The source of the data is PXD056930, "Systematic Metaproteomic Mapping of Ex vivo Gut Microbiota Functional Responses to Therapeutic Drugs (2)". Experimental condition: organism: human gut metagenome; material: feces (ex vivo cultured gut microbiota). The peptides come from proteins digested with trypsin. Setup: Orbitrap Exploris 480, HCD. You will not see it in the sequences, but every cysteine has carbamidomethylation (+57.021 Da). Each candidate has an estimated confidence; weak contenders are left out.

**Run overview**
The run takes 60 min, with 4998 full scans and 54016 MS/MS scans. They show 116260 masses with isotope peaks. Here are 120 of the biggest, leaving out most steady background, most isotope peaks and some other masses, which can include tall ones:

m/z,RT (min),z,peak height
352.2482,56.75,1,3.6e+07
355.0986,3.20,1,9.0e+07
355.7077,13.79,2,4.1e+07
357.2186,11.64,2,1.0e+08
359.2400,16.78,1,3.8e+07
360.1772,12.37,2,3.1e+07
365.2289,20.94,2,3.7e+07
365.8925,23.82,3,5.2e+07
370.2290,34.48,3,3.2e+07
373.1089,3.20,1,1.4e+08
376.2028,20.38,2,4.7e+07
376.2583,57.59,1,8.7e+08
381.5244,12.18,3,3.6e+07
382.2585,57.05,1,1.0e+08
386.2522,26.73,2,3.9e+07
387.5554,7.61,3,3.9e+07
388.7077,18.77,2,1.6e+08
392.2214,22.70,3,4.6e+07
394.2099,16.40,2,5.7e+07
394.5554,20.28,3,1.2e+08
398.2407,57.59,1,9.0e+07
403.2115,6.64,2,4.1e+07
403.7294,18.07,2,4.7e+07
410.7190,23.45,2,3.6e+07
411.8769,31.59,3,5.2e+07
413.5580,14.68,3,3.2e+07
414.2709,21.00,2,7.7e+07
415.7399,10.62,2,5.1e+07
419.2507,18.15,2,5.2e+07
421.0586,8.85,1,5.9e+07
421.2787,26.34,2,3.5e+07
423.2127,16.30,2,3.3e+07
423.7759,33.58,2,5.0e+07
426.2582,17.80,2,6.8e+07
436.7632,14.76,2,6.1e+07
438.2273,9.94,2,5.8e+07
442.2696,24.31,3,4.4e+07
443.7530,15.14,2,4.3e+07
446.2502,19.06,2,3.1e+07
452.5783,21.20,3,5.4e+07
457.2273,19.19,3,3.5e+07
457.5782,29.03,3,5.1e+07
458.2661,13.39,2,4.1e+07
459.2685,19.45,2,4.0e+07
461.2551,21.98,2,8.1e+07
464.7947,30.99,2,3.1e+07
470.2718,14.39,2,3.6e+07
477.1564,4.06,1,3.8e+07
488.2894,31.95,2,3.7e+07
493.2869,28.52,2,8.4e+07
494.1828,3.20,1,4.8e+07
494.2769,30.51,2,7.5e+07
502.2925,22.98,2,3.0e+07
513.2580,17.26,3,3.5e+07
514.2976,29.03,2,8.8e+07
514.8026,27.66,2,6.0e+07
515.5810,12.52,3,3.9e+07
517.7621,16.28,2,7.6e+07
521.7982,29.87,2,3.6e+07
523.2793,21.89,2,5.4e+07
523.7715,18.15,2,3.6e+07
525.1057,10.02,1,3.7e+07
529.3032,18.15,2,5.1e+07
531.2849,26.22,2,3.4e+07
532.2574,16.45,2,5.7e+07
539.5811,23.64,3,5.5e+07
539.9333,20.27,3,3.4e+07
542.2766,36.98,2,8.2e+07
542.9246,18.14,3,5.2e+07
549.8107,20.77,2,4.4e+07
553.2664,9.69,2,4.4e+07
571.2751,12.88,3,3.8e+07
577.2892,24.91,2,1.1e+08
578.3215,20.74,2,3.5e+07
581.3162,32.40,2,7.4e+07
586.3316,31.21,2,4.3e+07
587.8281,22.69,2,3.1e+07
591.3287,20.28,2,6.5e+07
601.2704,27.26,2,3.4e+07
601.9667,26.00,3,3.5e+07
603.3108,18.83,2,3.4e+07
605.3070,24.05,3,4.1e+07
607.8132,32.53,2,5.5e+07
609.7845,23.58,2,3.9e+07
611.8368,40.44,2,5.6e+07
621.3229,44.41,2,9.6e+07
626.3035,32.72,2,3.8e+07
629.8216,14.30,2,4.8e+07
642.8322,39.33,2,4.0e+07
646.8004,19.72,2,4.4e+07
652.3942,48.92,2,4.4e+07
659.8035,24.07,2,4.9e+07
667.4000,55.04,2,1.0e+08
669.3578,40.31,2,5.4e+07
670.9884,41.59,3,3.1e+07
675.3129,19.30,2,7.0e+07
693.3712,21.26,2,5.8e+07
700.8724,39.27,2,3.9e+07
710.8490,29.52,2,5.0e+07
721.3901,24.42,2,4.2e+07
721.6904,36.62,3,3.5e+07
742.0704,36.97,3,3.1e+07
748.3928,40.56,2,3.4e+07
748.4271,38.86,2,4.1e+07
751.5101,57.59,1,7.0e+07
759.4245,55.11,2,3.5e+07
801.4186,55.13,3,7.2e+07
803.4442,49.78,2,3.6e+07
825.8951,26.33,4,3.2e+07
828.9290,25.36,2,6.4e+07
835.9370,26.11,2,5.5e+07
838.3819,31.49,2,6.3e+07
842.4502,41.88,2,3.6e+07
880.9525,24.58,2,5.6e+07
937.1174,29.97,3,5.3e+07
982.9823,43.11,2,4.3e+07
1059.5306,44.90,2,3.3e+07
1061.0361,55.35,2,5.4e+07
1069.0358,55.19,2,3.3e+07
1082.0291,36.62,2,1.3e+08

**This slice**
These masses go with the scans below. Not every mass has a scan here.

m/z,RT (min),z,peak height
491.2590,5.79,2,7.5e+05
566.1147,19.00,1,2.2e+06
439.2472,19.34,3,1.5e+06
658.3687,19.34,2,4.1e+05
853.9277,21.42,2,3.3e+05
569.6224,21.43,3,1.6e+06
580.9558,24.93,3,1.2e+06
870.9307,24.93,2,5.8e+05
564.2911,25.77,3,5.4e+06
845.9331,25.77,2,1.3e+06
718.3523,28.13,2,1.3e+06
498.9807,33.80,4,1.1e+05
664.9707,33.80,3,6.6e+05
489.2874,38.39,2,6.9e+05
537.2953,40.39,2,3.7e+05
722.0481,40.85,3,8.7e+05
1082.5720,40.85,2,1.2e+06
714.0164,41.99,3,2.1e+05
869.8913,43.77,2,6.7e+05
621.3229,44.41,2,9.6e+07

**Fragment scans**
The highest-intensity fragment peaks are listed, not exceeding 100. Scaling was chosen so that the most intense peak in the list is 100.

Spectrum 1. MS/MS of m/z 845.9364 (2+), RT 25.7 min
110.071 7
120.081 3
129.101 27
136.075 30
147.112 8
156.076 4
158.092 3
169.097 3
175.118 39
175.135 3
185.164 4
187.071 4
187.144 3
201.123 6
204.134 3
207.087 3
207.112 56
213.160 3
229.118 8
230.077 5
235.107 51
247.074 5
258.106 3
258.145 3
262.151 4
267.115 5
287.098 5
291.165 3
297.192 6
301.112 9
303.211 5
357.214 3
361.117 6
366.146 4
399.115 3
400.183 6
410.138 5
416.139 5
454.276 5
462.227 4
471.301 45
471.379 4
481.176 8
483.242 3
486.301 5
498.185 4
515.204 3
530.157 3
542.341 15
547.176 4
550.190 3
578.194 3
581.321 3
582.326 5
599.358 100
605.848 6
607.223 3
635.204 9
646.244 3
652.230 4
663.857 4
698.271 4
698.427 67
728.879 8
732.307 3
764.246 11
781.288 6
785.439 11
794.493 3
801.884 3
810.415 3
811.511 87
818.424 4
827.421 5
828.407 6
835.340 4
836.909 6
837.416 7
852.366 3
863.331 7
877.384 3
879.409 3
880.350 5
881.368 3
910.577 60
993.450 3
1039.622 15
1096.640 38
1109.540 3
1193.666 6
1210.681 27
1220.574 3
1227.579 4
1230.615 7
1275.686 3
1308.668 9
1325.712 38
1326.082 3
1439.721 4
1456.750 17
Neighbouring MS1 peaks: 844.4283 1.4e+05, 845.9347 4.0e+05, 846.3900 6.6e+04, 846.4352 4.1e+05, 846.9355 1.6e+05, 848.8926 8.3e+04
Peak assignments: 136.075: immonium Y; 158.092: y1-NH3+; 169.097: AP internal; 175.118: y1+; 185.164: VL-CO internal; 187.071: GE internal; 201.123: EV-CO internal; 207.112: a2+; 213.160: VL internal; 229.118: EV internal; 230.077: DN internal; 235.107: b2+; 247.074: MD internal; 287.098: DNG internal; 297.192: PAK internal; 301.112: NGE internal; 303.211: y2+; 361.117: MDN internal; 366.146: b3+; 400.183: NGEV internal; 410.138: YMD internal; 416.139: DNGE internal; 454.276: y4-NH3+; 471.301: y4+; 481.176: b4+; 542.341: y5+; 578.194: b5-NH3+; 582.326: y6-NH3+; 599.358: y6+; 605.848: y12++; 635.204: b6-NH3+; 652.230: b6+; 698.427: y7+; 728.879: y14++; 764.246: b7-NH3+; 781.288: b7+; 794.493: y8-NH3+; 810.415: y15++; 811.511: y8+; 837.416: p-NH3++; 880.350: b8+; 910.577: y9+; 1039.622: y10+; 1096.640: y11+; 1193.666: y12-NH3+; 1210.681: y12+; 1308.668: y13-NH3+; 1325.712: y13+; 1439.721: y14-NH3+; 1456.750: y14+
Putative peptide: AYMDNGEVLVGAPAKR (0.99)

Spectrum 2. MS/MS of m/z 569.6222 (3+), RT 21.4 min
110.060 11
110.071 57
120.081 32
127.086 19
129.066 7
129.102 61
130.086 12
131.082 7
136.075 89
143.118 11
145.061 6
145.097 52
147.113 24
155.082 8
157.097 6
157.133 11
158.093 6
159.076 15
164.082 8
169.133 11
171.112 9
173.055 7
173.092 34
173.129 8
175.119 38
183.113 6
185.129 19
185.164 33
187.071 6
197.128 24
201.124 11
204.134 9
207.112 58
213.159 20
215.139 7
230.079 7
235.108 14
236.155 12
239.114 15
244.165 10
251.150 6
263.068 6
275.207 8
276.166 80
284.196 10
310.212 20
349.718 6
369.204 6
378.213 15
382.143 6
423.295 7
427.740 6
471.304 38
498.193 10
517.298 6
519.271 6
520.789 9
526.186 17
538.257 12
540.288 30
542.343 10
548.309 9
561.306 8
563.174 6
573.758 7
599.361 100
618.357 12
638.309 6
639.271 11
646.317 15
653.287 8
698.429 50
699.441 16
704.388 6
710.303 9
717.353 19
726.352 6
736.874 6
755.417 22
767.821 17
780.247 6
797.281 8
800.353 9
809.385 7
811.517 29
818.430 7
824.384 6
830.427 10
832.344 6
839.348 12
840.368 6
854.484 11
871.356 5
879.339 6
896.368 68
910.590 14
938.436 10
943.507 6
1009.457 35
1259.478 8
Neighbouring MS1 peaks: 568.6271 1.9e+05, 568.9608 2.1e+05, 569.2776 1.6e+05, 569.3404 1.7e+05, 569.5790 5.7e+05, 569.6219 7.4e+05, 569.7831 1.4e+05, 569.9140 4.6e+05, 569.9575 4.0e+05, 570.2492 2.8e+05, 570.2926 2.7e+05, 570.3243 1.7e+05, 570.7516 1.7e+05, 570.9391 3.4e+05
Against scan 1, this peptide measures about 15.99 Da heavier. The peaks in common include that scan's b2+, y1+, y4+, y5+, y6+, y7+, y8+ and y9+. Moved by the same mass, divided by the ion's charge: that scan's b3+ to 382.143, b7+ to 797.281, y14++ to 736.874.
Peak assignments: 136.075: immonium Y; 158.093: y1-NH3+; 175.119: y1+; 207.112: a2+; 235.108: b2+; 236.155: y4++; 349.718: y7++; 382.143: b3+; 471.304: y4+; 542.343: y5+; 599.361: y6+; 698.429: y7+; 736.874: y14++; 780.247: b7-NH3+; 797.281: b7+; 811.517: y8+; 832.344: b8-CH4SO+; 910.590: y9+
Putative peptide: AYM[+15.9949]DNGEVLVGAPAKR (0.99)

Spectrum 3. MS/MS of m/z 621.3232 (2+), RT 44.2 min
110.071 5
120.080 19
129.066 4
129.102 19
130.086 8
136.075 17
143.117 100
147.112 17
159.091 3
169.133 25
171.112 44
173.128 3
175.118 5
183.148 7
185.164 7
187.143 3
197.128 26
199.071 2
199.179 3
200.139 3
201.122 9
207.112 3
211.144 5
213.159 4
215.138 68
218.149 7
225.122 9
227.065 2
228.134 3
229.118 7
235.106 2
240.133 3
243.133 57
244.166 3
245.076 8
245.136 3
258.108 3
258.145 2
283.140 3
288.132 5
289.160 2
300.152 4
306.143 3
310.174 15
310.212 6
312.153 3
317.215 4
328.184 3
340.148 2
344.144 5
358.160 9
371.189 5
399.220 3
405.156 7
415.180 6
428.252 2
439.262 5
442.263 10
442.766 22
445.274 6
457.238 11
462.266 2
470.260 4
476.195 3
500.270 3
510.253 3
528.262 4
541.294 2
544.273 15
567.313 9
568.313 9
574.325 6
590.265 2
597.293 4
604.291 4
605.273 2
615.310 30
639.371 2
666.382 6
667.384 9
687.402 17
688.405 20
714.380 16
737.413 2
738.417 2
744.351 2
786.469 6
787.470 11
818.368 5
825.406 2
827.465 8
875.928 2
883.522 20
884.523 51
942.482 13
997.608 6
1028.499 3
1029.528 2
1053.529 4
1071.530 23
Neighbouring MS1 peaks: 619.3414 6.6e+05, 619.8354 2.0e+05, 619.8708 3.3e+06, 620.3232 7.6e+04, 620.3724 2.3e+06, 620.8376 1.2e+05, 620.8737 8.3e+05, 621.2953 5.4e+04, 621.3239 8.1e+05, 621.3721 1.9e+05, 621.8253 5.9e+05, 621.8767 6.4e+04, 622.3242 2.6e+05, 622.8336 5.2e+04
Peak assignments: 120.080: immonium F; 129.102: y1-H2O+; 130.086: y1-NH3+; 136.075: immonium Y; 143.117: a2+; 147.112: y1+; 171.112: b2+; 240.133: VAS-H2O internal; 258.145: VAS internal; 288.132: ASF-H2O internal; 300.152: b3+; 306.143: ASF internal; 310.174: y2+; 328.184: DLV internal; 340.148: EDL-H2O internal; 344.144: VED internal; 358.160: EDL internal; 399.220: DLVA internal; 415.180: b4+; 457.238: y3+; 500.270: a5+; 510.253: b5-H2O+; 528.262: b5+; 544.273: y4+; 615.310: y5+; 714.380: y6+; 827.465: y7+; 942.482: y8+; 1053.529: y9-H2O+; 1071.530: y9+
Putative peptide: AVEDLVASFYK (0.99)
Likely also present: ELLPVLEQVAK (2+, m/z 619.87): 218.149: y2+; 243.133: b2+; 317.215: y3+; 445.274: y4+; 687.402: y6+; 786.469: y7+; 883.522: y8+

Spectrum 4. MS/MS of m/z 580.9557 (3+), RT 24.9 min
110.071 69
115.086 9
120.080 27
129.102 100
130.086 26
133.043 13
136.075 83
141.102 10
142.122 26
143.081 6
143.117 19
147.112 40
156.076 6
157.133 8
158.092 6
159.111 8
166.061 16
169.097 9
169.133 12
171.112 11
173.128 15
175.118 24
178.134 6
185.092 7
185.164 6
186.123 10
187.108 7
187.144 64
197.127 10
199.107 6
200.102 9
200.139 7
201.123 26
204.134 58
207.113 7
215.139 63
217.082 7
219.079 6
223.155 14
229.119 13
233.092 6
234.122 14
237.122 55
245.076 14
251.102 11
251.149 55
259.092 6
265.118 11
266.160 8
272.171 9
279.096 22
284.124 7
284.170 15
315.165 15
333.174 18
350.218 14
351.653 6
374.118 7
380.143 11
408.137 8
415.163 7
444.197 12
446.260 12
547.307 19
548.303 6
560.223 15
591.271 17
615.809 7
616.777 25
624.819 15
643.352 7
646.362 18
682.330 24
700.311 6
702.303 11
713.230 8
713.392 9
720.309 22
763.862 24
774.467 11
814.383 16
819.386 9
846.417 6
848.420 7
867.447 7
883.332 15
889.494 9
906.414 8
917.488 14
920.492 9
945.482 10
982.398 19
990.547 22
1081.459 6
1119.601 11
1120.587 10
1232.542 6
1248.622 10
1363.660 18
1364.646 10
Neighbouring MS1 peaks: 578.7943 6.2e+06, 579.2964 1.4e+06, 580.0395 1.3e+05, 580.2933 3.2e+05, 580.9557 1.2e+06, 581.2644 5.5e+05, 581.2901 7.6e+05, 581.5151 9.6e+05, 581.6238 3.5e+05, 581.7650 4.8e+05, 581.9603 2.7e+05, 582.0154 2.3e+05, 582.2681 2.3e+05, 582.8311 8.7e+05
Peak assignments: 129.102: y1-H2O+; 130.086: y1-NH3+; 136.075: immonium Y; 147.112: y1+; 186.123: y2-H2O+; 187.108: y2-NH3+; 187.144: a2+; 197.127: b2-H2O+; 204.134: y2+; 215.139: b2+; 315.165: y3-H2O+; 333.174: y3+; 374.118: DEE internal; 380.143: TYD internal; 408.137: YDE internal; 446.260: y4+; 547.307: y5+; 615.809: y11-H2O++; 624.819: y11++; 682.330: y12++; 763.862: y13++; 774.467: y7+; 814.383: y14++; 889.494: y8+; 990.547: y9+; 1119.601: y10+; 1248.622: y11+; 1363.660: y12+
Putative peptide: ITYDEETDKVTLEGK (0.99)

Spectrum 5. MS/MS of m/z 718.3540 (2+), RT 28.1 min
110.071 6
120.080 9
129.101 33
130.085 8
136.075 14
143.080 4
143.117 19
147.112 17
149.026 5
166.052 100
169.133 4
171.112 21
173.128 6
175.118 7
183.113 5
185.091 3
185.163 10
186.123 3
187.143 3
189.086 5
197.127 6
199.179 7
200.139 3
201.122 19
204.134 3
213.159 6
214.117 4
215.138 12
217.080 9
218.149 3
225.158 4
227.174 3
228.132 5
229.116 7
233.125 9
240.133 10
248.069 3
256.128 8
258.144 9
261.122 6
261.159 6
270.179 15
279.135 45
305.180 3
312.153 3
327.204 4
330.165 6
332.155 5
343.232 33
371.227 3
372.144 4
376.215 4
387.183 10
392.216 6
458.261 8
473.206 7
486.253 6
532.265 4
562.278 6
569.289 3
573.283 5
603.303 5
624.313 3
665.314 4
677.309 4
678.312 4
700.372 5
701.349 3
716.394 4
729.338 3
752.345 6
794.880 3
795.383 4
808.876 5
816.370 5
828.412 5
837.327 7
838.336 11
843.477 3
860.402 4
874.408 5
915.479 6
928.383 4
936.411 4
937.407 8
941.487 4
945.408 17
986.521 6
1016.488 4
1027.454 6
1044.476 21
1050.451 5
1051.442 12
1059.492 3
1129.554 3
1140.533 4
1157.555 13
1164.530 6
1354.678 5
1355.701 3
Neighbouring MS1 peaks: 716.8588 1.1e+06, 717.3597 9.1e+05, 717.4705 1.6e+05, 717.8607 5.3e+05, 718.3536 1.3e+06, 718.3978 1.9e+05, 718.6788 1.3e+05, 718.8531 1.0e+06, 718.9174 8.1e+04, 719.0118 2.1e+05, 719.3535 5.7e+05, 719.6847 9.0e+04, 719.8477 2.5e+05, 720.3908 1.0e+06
Peak assignments: 166.052: y1+; 189.086: a2+; 215.138: y2-CH4SO+; 217.080: b2+; 279.135: y2+; 371.227: EKI internal; 392.216: y3+; 458.261: b4+; 473.206: b8++; 486.253: EKID internal; 573.283: b5+; 816.370: b7+; 928.383: b8-NH3+; 945.408: b8+; 1016.488: a9+; 1027.454: b9-NH3+; 1044.476: b9+; 1140.533: b10-NH3+; 1157.555: b10+
Putative peptide: SEKIDNEEVLIM[+15.9949] (0.99)

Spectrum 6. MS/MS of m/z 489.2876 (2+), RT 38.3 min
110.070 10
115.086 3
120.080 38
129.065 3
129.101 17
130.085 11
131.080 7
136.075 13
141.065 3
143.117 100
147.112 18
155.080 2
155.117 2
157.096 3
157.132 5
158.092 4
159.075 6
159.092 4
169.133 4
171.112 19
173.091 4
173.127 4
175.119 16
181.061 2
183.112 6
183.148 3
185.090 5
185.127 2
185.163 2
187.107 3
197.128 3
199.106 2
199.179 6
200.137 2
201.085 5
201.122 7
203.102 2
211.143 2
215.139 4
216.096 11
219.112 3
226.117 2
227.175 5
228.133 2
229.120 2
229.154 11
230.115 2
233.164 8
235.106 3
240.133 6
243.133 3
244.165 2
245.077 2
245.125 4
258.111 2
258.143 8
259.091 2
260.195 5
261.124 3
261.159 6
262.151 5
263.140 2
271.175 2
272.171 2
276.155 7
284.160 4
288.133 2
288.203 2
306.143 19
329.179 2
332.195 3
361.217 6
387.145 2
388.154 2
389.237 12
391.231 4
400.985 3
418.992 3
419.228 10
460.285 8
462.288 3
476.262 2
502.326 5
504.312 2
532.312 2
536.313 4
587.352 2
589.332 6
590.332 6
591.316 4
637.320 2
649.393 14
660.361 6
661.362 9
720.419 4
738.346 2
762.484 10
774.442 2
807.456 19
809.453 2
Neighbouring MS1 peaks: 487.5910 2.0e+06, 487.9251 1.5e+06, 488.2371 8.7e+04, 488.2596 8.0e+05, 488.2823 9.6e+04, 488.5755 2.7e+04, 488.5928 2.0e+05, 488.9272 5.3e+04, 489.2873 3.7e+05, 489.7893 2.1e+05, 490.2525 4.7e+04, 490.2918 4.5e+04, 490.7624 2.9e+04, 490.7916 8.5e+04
Peak assignments: 120.080: immonium F; 129.101: y1-H2O+; 130.085: y1-NH3+; 131.080: SA-CO internal; 141.065: SA-H2O internal; 143.117: a2+; 147.112: y1+; 159.075: SA internal; 171.112: b2+; 173.127: IS-CO internal; 183.112: IS-H2O internal; 201.122: IS internal; 215.139: VE[+14.0157]-CO internal; 219.112: AF internal; 233.164: FI-CO internal; 240.133: b3-H2O+; 243.133: VE[+14.0157] internal; 258.143: b3+; 261.159: FI internal; 288.133: SAF-H2O internal; 306.143: SAF internal; 329.179: b4+; 332.195: AFI internal; 389.237: y3+; 419.228: ISAF internal; 502.326: y4+; 589.332: b6+; 649.393: y5+; 720.419: y6+; 807.456: y7+
Putative peptide: GISAFIVE[+14.0157]K (0.55)

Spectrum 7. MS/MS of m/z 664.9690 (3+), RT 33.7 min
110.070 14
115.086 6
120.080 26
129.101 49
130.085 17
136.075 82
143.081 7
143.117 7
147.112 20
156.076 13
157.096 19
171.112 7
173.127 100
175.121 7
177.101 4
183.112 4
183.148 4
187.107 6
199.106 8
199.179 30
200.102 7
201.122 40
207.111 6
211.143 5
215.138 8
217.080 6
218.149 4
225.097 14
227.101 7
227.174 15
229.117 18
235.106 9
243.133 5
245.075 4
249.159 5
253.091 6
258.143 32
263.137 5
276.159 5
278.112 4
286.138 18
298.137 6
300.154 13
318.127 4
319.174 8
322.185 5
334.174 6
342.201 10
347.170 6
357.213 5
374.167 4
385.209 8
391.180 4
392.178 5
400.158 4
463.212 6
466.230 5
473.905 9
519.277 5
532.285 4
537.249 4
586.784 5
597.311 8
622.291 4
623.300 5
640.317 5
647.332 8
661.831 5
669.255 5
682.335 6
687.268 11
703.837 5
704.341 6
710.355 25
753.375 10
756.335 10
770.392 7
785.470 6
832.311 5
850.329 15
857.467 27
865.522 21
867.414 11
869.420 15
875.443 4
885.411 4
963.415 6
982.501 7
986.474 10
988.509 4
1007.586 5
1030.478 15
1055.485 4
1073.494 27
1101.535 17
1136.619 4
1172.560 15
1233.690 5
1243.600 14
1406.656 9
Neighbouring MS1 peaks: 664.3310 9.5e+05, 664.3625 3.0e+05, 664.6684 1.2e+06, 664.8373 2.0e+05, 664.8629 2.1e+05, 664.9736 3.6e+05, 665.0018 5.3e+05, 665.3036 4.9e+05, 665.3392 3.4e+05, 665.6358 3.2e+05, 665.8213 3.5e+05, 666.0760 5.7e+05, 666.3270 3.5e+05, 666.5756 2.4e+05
Peak assignments: 110.070: immonium H; 120.080: immonium F; 129.101: y1-H2O+; 130.085: y1-NH3+; 136.075: immonium Y; 147.112: y1+; 225.097: a2+; 253.091: b2+; 258.143: y2-H2O+; 391.180: y3+; 400.158: b3+; 519.277: y4+; 669.255: b6-H2O+; 682.335: y5+; 687.268: b6+; 753.375: y6+; 850.329: b7+; 867.414: y7+; 963.415: b8+; 1030.478: y8+
Putative peptide: N[+0.9840]HFASEYIYNAYKDEK (0.99)

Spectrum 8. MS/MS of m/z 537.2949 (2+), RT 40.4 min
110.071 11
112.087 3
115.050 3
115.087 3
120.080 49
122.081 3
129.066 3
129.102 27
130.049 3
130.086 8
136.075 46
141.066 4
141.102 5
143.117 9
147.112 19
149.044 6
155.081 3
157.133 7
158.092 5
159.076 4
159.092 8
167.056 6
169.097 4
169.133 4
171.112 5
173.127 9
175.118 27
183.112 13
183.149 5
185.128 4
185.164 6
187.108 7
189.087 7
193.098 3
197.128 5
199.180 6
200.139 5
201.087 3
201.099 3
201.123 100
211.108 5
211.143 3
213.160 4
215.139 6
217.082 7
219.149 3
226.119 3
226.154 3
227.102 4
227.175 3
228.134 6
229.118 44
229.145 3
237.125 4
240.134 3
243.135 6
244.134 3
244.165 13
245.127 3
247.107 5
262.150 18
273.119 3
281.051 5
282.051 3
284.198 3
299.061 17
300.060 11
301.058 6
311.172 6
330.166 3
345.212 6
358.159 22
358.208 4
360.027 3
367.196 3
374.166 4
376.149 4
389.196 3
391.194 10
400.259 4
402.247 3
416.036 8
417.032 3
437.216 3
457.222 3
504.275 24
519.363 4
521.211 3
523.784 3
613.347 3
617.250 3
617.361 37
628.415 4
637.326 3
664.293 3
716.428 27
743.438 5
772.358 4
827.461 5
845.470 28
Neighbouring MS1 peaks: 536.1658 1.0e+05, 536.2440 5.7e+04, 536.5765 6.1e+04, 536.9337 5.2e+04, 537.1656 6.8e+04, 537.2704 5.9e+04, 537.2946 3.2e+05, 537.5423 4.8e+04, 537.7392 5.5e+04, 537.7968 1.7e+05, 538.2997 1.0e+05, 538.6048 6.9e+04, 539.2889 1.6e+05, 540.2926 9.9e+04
Peak assignments: 112.087: immonium R-NH3; 158.092: y1-NH3+; 175.118: y1+; 185.164: VL-CO internal; 189.087: ES-CO internal; 199.180: LL-CO internal; 201.123: a2+; 211.108: b2-H2O+; 213.160: VL internal; 215.139: LE-CO internal; 217.082: ES internal; 227.175: LL internal; 229.118: b2+; 243.135: LE internal; 245.127: y2-NH3+; 262.150: y2+; 330.166: a3+; 358.159: b3+; 374.166: y3-NH3+; 391.194: y3+; 504.275: y4+; 617.361: y5+; 716.428: y6+; 827.461: y7-H2O+; 845.470: y7+
Putative peptide: DLEVLLESR (0.99)

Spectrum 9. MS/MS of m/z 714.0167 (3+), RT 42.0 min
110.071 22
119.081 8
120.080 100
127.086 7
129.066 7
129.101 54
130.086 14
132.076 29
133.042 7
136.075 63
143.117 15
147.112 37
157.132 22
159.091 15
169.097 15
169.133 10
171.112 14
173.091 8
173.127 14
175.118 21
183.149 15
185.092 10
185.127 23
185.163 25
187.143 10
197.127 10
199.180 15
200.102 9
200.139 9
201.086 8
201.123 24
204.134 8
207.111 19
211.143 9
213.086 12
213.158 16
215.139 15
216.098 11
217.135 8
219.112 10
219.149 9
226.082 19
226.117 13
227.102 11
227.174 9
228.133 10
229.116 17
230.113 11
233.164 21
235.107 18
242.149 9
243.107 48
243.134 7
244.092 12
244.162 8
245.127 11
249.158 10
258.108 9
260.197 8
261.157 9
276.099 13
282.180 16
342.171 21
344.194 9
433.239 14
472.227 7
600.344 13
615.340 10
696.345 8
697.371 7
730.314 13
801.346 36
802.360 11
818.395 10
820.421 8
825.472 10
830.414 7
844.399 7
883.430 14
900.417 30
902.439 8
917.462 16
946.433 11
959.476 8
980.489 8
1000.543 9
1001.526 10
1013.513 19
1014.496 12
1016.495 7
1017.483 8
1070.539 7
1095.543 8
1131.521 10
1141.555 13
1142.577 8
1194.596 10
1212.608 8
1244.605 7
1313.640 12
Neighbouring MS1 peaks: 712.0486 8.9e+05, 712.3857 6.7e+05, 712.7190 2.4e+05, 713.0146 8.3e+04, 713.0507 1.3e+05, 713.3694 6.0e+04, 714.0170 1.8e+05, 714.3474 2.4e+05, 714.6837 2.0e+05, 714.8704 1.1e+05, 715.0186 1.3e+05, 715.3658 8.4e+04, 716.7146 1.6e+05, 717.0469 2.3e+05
Peak assignments: 110.071: immonium H; 129.101: y1-H2O+; 130.086: y1-NH3+; 147.112: y1+; 226.082: b2-NH3+; 243.107: b2+; 342.171: b3+; 472.227: y4+; 730.314: y6+; 801.346: y7+; 900.417: y8+; 1013.513: y9+; 1141.555: y10+; 1194.596: y11-H2O+; 1212.608: y11+; 1313.640: y12+
Putative peptide: NQVIDQETAQLVAEEMGHK (0.99)

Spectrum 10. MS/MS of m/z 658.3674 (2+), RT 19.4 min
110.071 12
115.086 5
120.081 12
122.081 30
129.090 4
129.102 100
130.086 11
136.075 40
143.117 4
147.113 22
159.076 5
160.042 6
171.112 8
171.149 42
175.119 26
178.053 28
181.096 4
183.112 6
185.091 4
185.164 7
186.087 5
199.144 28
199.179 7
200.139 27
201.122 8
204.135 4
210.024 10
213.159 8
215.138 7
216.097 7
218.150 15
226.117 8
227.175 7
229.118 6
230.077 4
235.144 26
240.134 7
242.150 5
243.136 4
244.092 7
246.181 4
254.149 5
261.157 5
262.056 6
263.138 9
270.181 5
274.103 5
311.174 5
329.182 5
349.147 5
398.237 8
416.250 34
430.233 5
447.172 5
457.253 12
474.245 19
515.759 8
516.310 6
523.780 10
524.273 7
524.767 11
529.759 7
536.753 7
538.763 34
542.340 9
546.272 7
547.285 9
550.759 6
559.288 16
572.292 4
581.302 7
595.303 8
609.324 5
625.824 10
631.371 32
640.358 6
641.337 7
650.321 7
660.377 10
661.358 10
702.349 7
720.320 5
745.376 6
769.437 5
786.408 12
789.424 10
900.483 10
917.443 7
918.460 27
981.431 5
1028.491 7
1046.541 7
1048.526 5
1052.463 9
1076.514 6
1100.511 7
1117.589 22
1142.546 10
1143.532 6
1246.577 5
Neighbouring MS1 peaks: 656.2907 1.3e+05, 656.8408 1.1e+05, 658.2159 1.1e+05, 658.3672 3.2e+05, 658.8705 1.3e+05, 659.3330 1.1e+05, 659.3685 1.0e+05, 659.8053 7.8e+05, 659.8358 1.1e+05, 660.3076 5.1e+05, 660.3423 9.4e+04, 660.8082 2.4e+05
Peak assignments: 129.102: y1-H2O+; 130.086: y1-NH3+; 147.113: y1+; 171.149: a2+; 199.144: b2+; 200.139: y2-H2O+; 201.122: y2-NH3+; 218.150: y2+; 270.181: b3+; 311.174: AKE-H2O internal; 329.182: AKE internal; 398.237: y4-H2O+; 416.250: y4+; 523.780: y9++; 547.285: y5+; 660.377: y6+; 769.437: b7+; 789.424: y7+; 900.483: b8+; 918.460: y8+; 1117.589: y10+
Putative peptide: VVAKEELMPTAK (0.99)

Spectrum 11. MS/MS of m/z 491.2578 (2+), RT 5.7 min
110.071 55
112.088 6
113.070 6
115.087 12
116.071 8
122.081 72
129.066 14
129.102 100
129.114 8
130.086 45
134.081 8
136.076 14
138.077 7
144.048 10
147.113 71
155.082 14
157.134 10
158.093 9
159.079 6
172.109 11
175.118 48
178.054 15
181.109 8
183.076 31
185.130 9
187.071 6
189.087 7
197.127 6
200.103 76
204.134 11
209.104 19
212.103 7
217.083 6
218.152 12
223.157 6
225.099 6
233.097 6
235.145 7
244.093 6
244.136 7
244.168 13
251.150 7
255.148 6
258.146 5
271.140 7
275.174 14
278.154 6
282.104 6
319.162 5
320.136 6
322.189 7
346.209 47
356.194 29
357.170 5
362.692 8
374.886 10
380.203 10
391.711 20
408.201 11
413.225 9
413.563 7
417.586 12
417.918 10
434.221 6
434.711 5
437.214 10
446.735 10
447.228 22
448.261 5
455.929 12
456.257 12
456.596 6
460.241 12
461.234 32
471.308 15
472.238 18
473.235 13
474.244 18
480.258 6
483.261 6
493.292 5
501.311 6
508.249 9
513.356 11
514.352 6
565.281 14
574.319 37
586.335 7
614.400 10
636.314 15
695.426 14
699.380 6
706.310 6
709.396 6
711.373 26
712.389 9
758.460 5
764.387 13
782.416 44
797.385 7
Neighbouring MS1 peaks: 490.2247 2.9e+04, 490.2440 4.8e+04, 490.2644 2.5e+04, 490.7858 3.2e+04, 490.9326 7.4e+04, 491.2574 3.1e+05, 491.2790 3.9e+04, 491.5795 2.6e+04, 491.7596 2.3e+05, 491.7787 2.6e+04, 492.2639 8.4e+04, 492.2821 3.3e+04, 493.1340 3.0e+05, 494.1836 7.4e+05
Peak assignments: 110.071: immonium H; 129.066: AG internal; 129.102: y1-H2O+; 130.086: y1-NH3+; 147.113: y1+; 172.109: a2+; 181.109: AH-CO internal; 183.076: b2-NH3+; 187.071: DA internal; 200.103: b2+; 209.104: AH internal; 218.152: y2+; 223.157: HI-CO internal; 244.093: DAG internal; 251.150: HI internal; 258.146: y3-NH3+; 271.140: b3+; 275.174: y3+; 322.189: AHI internal; 346.209: y4+; 356.194: y7++; 380.203: a4+; 391.711: y8++; 408.201: b4+; 437.214: AHID internal; 446.735: y9-H2O++; 447.228: y9-NH3++; 461.234: y5+; 574.319: y6+; 636.314: b6+; 711.373: y7+; 782.416: y8+
Putative peptide: AQAHIDAGAK (0.99)

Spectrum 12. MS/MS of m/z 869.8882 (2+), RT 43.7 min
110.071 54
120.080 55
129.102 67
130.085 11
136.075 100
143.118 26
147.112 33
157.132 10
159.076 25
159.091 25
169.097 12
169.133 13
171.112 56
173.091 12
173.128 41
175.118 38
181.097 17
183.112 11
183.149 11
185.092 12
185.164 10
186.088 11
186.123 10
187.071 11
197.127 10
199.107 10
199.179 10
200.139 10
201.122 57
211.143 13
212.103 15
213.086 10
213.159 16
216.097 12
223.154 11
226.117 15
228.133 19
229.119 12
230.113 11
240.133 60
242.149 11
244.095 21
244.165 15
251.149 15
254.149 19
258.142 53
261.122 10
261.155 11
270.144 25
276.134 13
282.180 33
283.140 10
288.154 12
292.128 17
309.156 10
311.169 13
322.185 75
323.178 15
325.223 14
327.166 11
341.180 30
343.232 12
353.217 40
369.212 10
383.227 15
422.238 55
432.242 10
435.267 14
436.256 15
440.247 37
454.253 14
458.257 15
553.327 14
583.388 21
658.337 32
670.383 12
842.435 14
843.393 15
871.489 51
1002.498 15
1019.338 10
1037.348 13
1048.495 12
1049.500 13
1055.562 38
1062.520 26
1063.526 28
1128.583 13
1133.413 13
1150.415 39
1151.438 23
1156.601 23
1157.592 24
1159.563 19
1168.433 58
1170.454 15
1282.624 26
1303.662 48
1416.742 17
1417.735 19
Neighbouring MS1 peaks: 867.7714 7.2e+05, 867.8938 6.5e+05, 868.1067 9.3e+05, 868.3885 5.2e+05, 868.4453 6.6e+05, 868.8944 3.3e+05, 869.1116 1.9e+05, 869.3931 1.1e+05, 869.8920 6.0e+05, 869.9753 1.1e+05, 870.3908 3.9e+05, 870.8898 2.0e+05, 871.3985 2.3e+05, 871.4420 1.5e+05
Peak assignments: none made
Putative peptide: none found

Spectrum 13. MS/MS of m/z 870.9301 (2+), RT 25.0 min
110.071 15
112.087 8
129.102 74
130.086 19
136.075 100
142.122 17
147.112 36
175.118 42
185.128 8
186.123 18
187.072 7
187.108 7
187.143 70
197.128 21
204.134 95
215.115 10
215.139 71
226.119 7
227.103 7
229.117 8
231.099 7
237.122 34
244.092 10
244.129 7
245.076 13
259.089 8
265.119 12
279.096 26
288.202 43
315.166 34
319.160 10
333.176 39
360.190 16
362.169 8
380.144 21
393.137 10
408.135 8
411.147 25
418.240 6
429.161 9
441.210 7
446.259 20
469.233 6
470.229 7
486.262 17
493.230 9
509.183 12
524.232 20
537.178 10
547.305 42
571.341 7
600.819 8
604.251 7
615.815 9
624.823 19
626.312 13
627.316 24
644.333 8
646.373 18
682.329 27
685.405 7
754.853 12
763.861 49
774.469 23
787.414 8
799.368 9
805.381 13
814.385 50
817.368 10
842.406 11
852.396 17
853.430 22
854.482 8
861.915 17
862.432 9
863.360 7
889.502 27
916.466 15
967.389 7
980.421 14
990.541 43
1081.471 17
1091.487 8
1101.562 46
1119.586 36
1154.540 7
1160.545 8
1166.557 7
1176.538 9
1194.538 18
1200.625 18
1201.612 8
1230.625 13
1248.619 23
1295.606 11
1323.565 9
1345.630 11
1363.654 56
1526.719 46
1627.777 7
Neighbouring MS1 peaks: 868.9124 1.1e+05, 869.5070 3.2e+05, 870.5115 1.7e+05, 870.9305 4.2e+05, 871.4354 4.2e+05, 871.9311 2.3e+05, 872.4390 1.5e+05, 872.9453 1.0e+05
Same neutral mass as scan 4, in a different charge state and at about the same time. Shared peaks include scan 4's y9+, y10+, y11+, y11++, y12+, y12++, y13++ and y14++.
Peak assignments: 129.102: y1-H2O+; 130.086: y1-NH3+; 136.075: immonium Y; 147.112: y1+; 186.123: y2-H2O+; 187.072: EG internal; 187.108: y2-NH3+; 187.143: a2+; 197.128: b2-H2O+; 204.134: y2+; 215.139: b2+; 237.122: TY-CO internal; 244.129: DK internal; 245.076: DE internal; 265.119: TY internal; 279.096: YD internal; 315.166: y3-H2O+; 333.176: y3+; 360.190: b3-H2O+; 380.144: TYD internal; 446.259: y4+; 493.230: b4+; 509.183: TYDE internal; 537.178: YDEE internal; 547.305: y5+; 604.251: b5-H2O+; 615.815: y11-H2O++; 624.823: y11++; 646.373: y6+; 682.329: y12++; 754.853: y13-H2O++; 763.861: y13++; 774.469: y7+; 805.381: y14-H2O++; 814.385: y14++; 861.915: p-H2O++; 889.502: y8+; 967.389: b8+; 990.541: y9+; 1101.562: y10-H2O+; 1119.586: y10+; 1166.557: a10+; 1176.538: b10-H2O+; 1194.538: b10+; 1230.625: y11-H2O+; 1248.619: y11+; 1295.606: b11+; 1345.630: y12-H2O+; 1363.654: y12+; 1526.719: y13+; 1627.777: y14+
Putative peptide: ITYDEETDKVTLEGK (0.99)

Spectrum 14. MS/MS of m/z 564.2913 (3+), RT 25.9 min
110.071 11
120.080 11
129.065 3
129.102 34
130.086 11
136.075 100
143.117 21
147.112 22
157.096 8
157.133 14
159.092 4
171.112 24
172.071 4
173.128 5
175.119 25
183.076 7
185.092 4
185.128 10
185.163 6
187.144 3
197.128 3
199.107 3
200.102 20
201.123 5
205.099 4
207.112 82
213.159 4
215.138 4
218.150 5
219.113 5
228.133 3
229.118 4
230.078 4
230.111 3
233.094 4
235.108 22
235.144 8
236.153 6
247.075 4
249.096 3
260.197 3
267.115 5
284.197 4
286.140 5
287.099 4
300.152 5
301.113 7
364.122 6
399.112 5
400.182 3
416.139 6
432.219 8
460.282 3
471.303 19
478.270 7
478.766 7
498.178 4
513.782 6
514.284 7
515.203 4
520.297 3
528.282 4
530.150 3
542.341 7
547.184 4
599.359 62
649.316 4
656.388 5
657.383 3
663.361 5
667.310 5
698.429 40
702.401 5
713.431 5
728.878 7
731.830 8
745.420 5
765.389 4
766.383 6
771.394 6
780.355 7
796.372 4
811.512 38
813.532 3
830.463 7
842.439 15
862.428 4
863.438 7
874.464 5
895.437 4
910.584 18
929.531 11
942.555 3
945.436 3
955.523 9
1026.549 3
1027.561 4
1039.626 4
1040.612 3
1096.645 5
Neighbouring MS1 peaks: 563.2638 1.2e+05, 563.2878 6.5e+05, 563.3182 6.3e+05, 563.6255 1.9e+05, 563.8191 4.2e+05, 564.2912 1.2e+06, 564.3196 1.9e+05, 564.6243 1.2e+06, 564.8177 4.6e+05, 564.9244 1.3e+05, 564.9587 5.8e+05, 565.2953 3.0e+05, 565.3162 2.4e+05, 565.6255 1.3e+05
Same neutral mass as scan 1, at another charge and at about the same time. The peaks in common include scan 1's y5+, y6+, y7+, y8+, y9+, y10+, y11+ and y14++.
Peak assignments: 129.065: GA internal; 129.102: VG-CO internal; 136.075: immonium Y; 157.096: VG internal; 172.071: NG internal; 175.119: y1+; 185.163: VL-CO internal; 201.123: EV-CO internal; 207.112: a2+; 213.159: VL internal; 228.133: VGA internal; 229.118: EV internal; 230.078: DN internal; 235.108: b2+; 236.153: y4++; 247.075: MD internal; 286.140: GEV internal; 287.099: DNG internal; 301.113: NGE internal; 400.182: NGEV internal; 416.139: DNGE internal; 471.303: y4+; 542.341: y5+; 599.359: y6+; 663.361: y13++; 698.429: y7+; 728.878: y14++; 811.512: y8+; 910.584: y9+; 1039.626: y10+; 1096.645: y11+
Putative peptide: AYMDNGEVLVGAPAKR (0.99)

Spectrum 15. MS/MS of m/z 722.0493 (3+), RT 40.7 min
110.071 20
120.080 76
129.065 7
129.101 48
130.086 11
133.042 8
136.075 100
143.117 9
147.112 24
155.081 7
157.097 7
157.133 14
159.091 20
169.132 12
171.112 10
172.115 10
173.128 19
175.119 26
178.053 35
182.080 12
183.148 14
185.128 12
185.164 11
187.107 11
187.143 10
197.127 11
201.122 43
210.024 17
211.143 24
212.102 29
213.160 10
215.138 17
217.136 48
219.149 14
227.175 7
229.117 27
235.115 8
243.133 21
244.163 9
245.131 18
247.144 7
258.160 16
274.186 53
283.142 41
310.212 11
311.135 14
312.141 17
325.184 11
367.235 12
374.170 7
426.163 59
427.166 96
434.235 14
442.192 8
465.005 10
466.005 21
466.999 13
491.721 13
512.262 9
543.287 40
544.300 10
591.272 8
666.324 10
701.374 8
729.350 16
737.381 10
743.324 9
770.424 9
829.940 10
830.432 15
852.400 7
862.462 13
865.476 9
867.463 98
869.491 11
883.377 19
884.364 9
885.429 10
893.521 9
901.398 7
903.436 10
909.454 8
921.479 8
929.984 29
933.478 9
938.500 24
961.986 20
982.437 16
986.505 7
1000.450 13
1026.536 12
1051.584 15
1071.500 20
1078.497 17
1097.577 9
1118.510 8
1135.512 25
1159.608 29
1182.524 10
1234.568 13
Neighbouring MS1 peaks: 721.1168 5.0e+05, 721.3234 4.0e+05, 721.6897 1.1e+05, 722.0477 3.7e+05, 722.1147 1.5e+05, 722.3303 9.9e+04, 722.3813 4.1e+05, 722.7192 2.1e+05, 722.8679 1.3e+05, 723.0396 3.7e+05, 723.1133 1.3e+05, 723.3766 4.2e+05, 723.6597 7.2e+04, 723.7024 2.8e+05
Peak assignments: 175.119: y1+; 215.138: a2+; 243.133: b2+; 274.186: y2+; 325.184: PNL internal; 434.235: y8++; 543.287: y5+; 743.324: b7+; 867.463: y8+; 883.377: b9-H2O+; 884.364: b9-NH3+; 921.479: y9-NH3+; 938.500: y9+; 982.437: b10-H2O+; 1000.450: b10+; 1051.584: y10+
Putative peptide: IEADDQAGTVLLAPNLPGDVR (0.99)

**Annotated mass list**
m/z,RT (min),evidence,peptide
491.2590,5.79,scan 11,AQAHIDAGAK
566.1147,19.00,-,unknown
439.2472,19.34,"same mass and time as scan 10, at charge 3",VVAKEELMPTAK
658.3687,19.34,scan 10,VVAKEELMPTAK
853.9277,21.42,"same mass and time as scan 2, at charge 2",AYM[+15.9949]DNGEVLVGAPAKR
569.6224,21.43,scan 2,AYM[+15.9949]DNGEVLVGAPAKR
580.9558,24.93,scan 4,ITYDEETDKVTLEGK
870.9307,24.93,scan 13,ITYDEETDKVTLEGK
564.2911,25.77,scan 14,AYMDNGEVLVGAPAKR
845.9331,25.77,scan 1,AYMDNGEVLVGAPAKR
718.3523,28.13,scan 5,SEKIDNEEVLIM[+15.9949]
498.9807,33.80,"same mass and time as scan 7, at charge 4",N[+0.9840]HFASEYIYNAYKDEK
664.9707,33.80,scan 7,N[+0.9840]HFASEYIYNAYKDEK
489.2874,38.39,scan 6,GISAFIVE[+14.0157]K (uncertain)
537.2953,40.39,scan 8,DLEVLLESR
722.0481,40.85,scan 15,IEADDQAGTVLLAPNLPGDVR
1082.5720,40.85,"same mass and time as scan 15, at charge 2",IEADDQAGTVLLAPNLPGDVR
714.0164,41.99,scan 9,NQVIDQETAQLVAEEMGHK
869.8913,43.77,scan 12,unknown
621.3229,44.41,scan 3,AVEDLVASFYK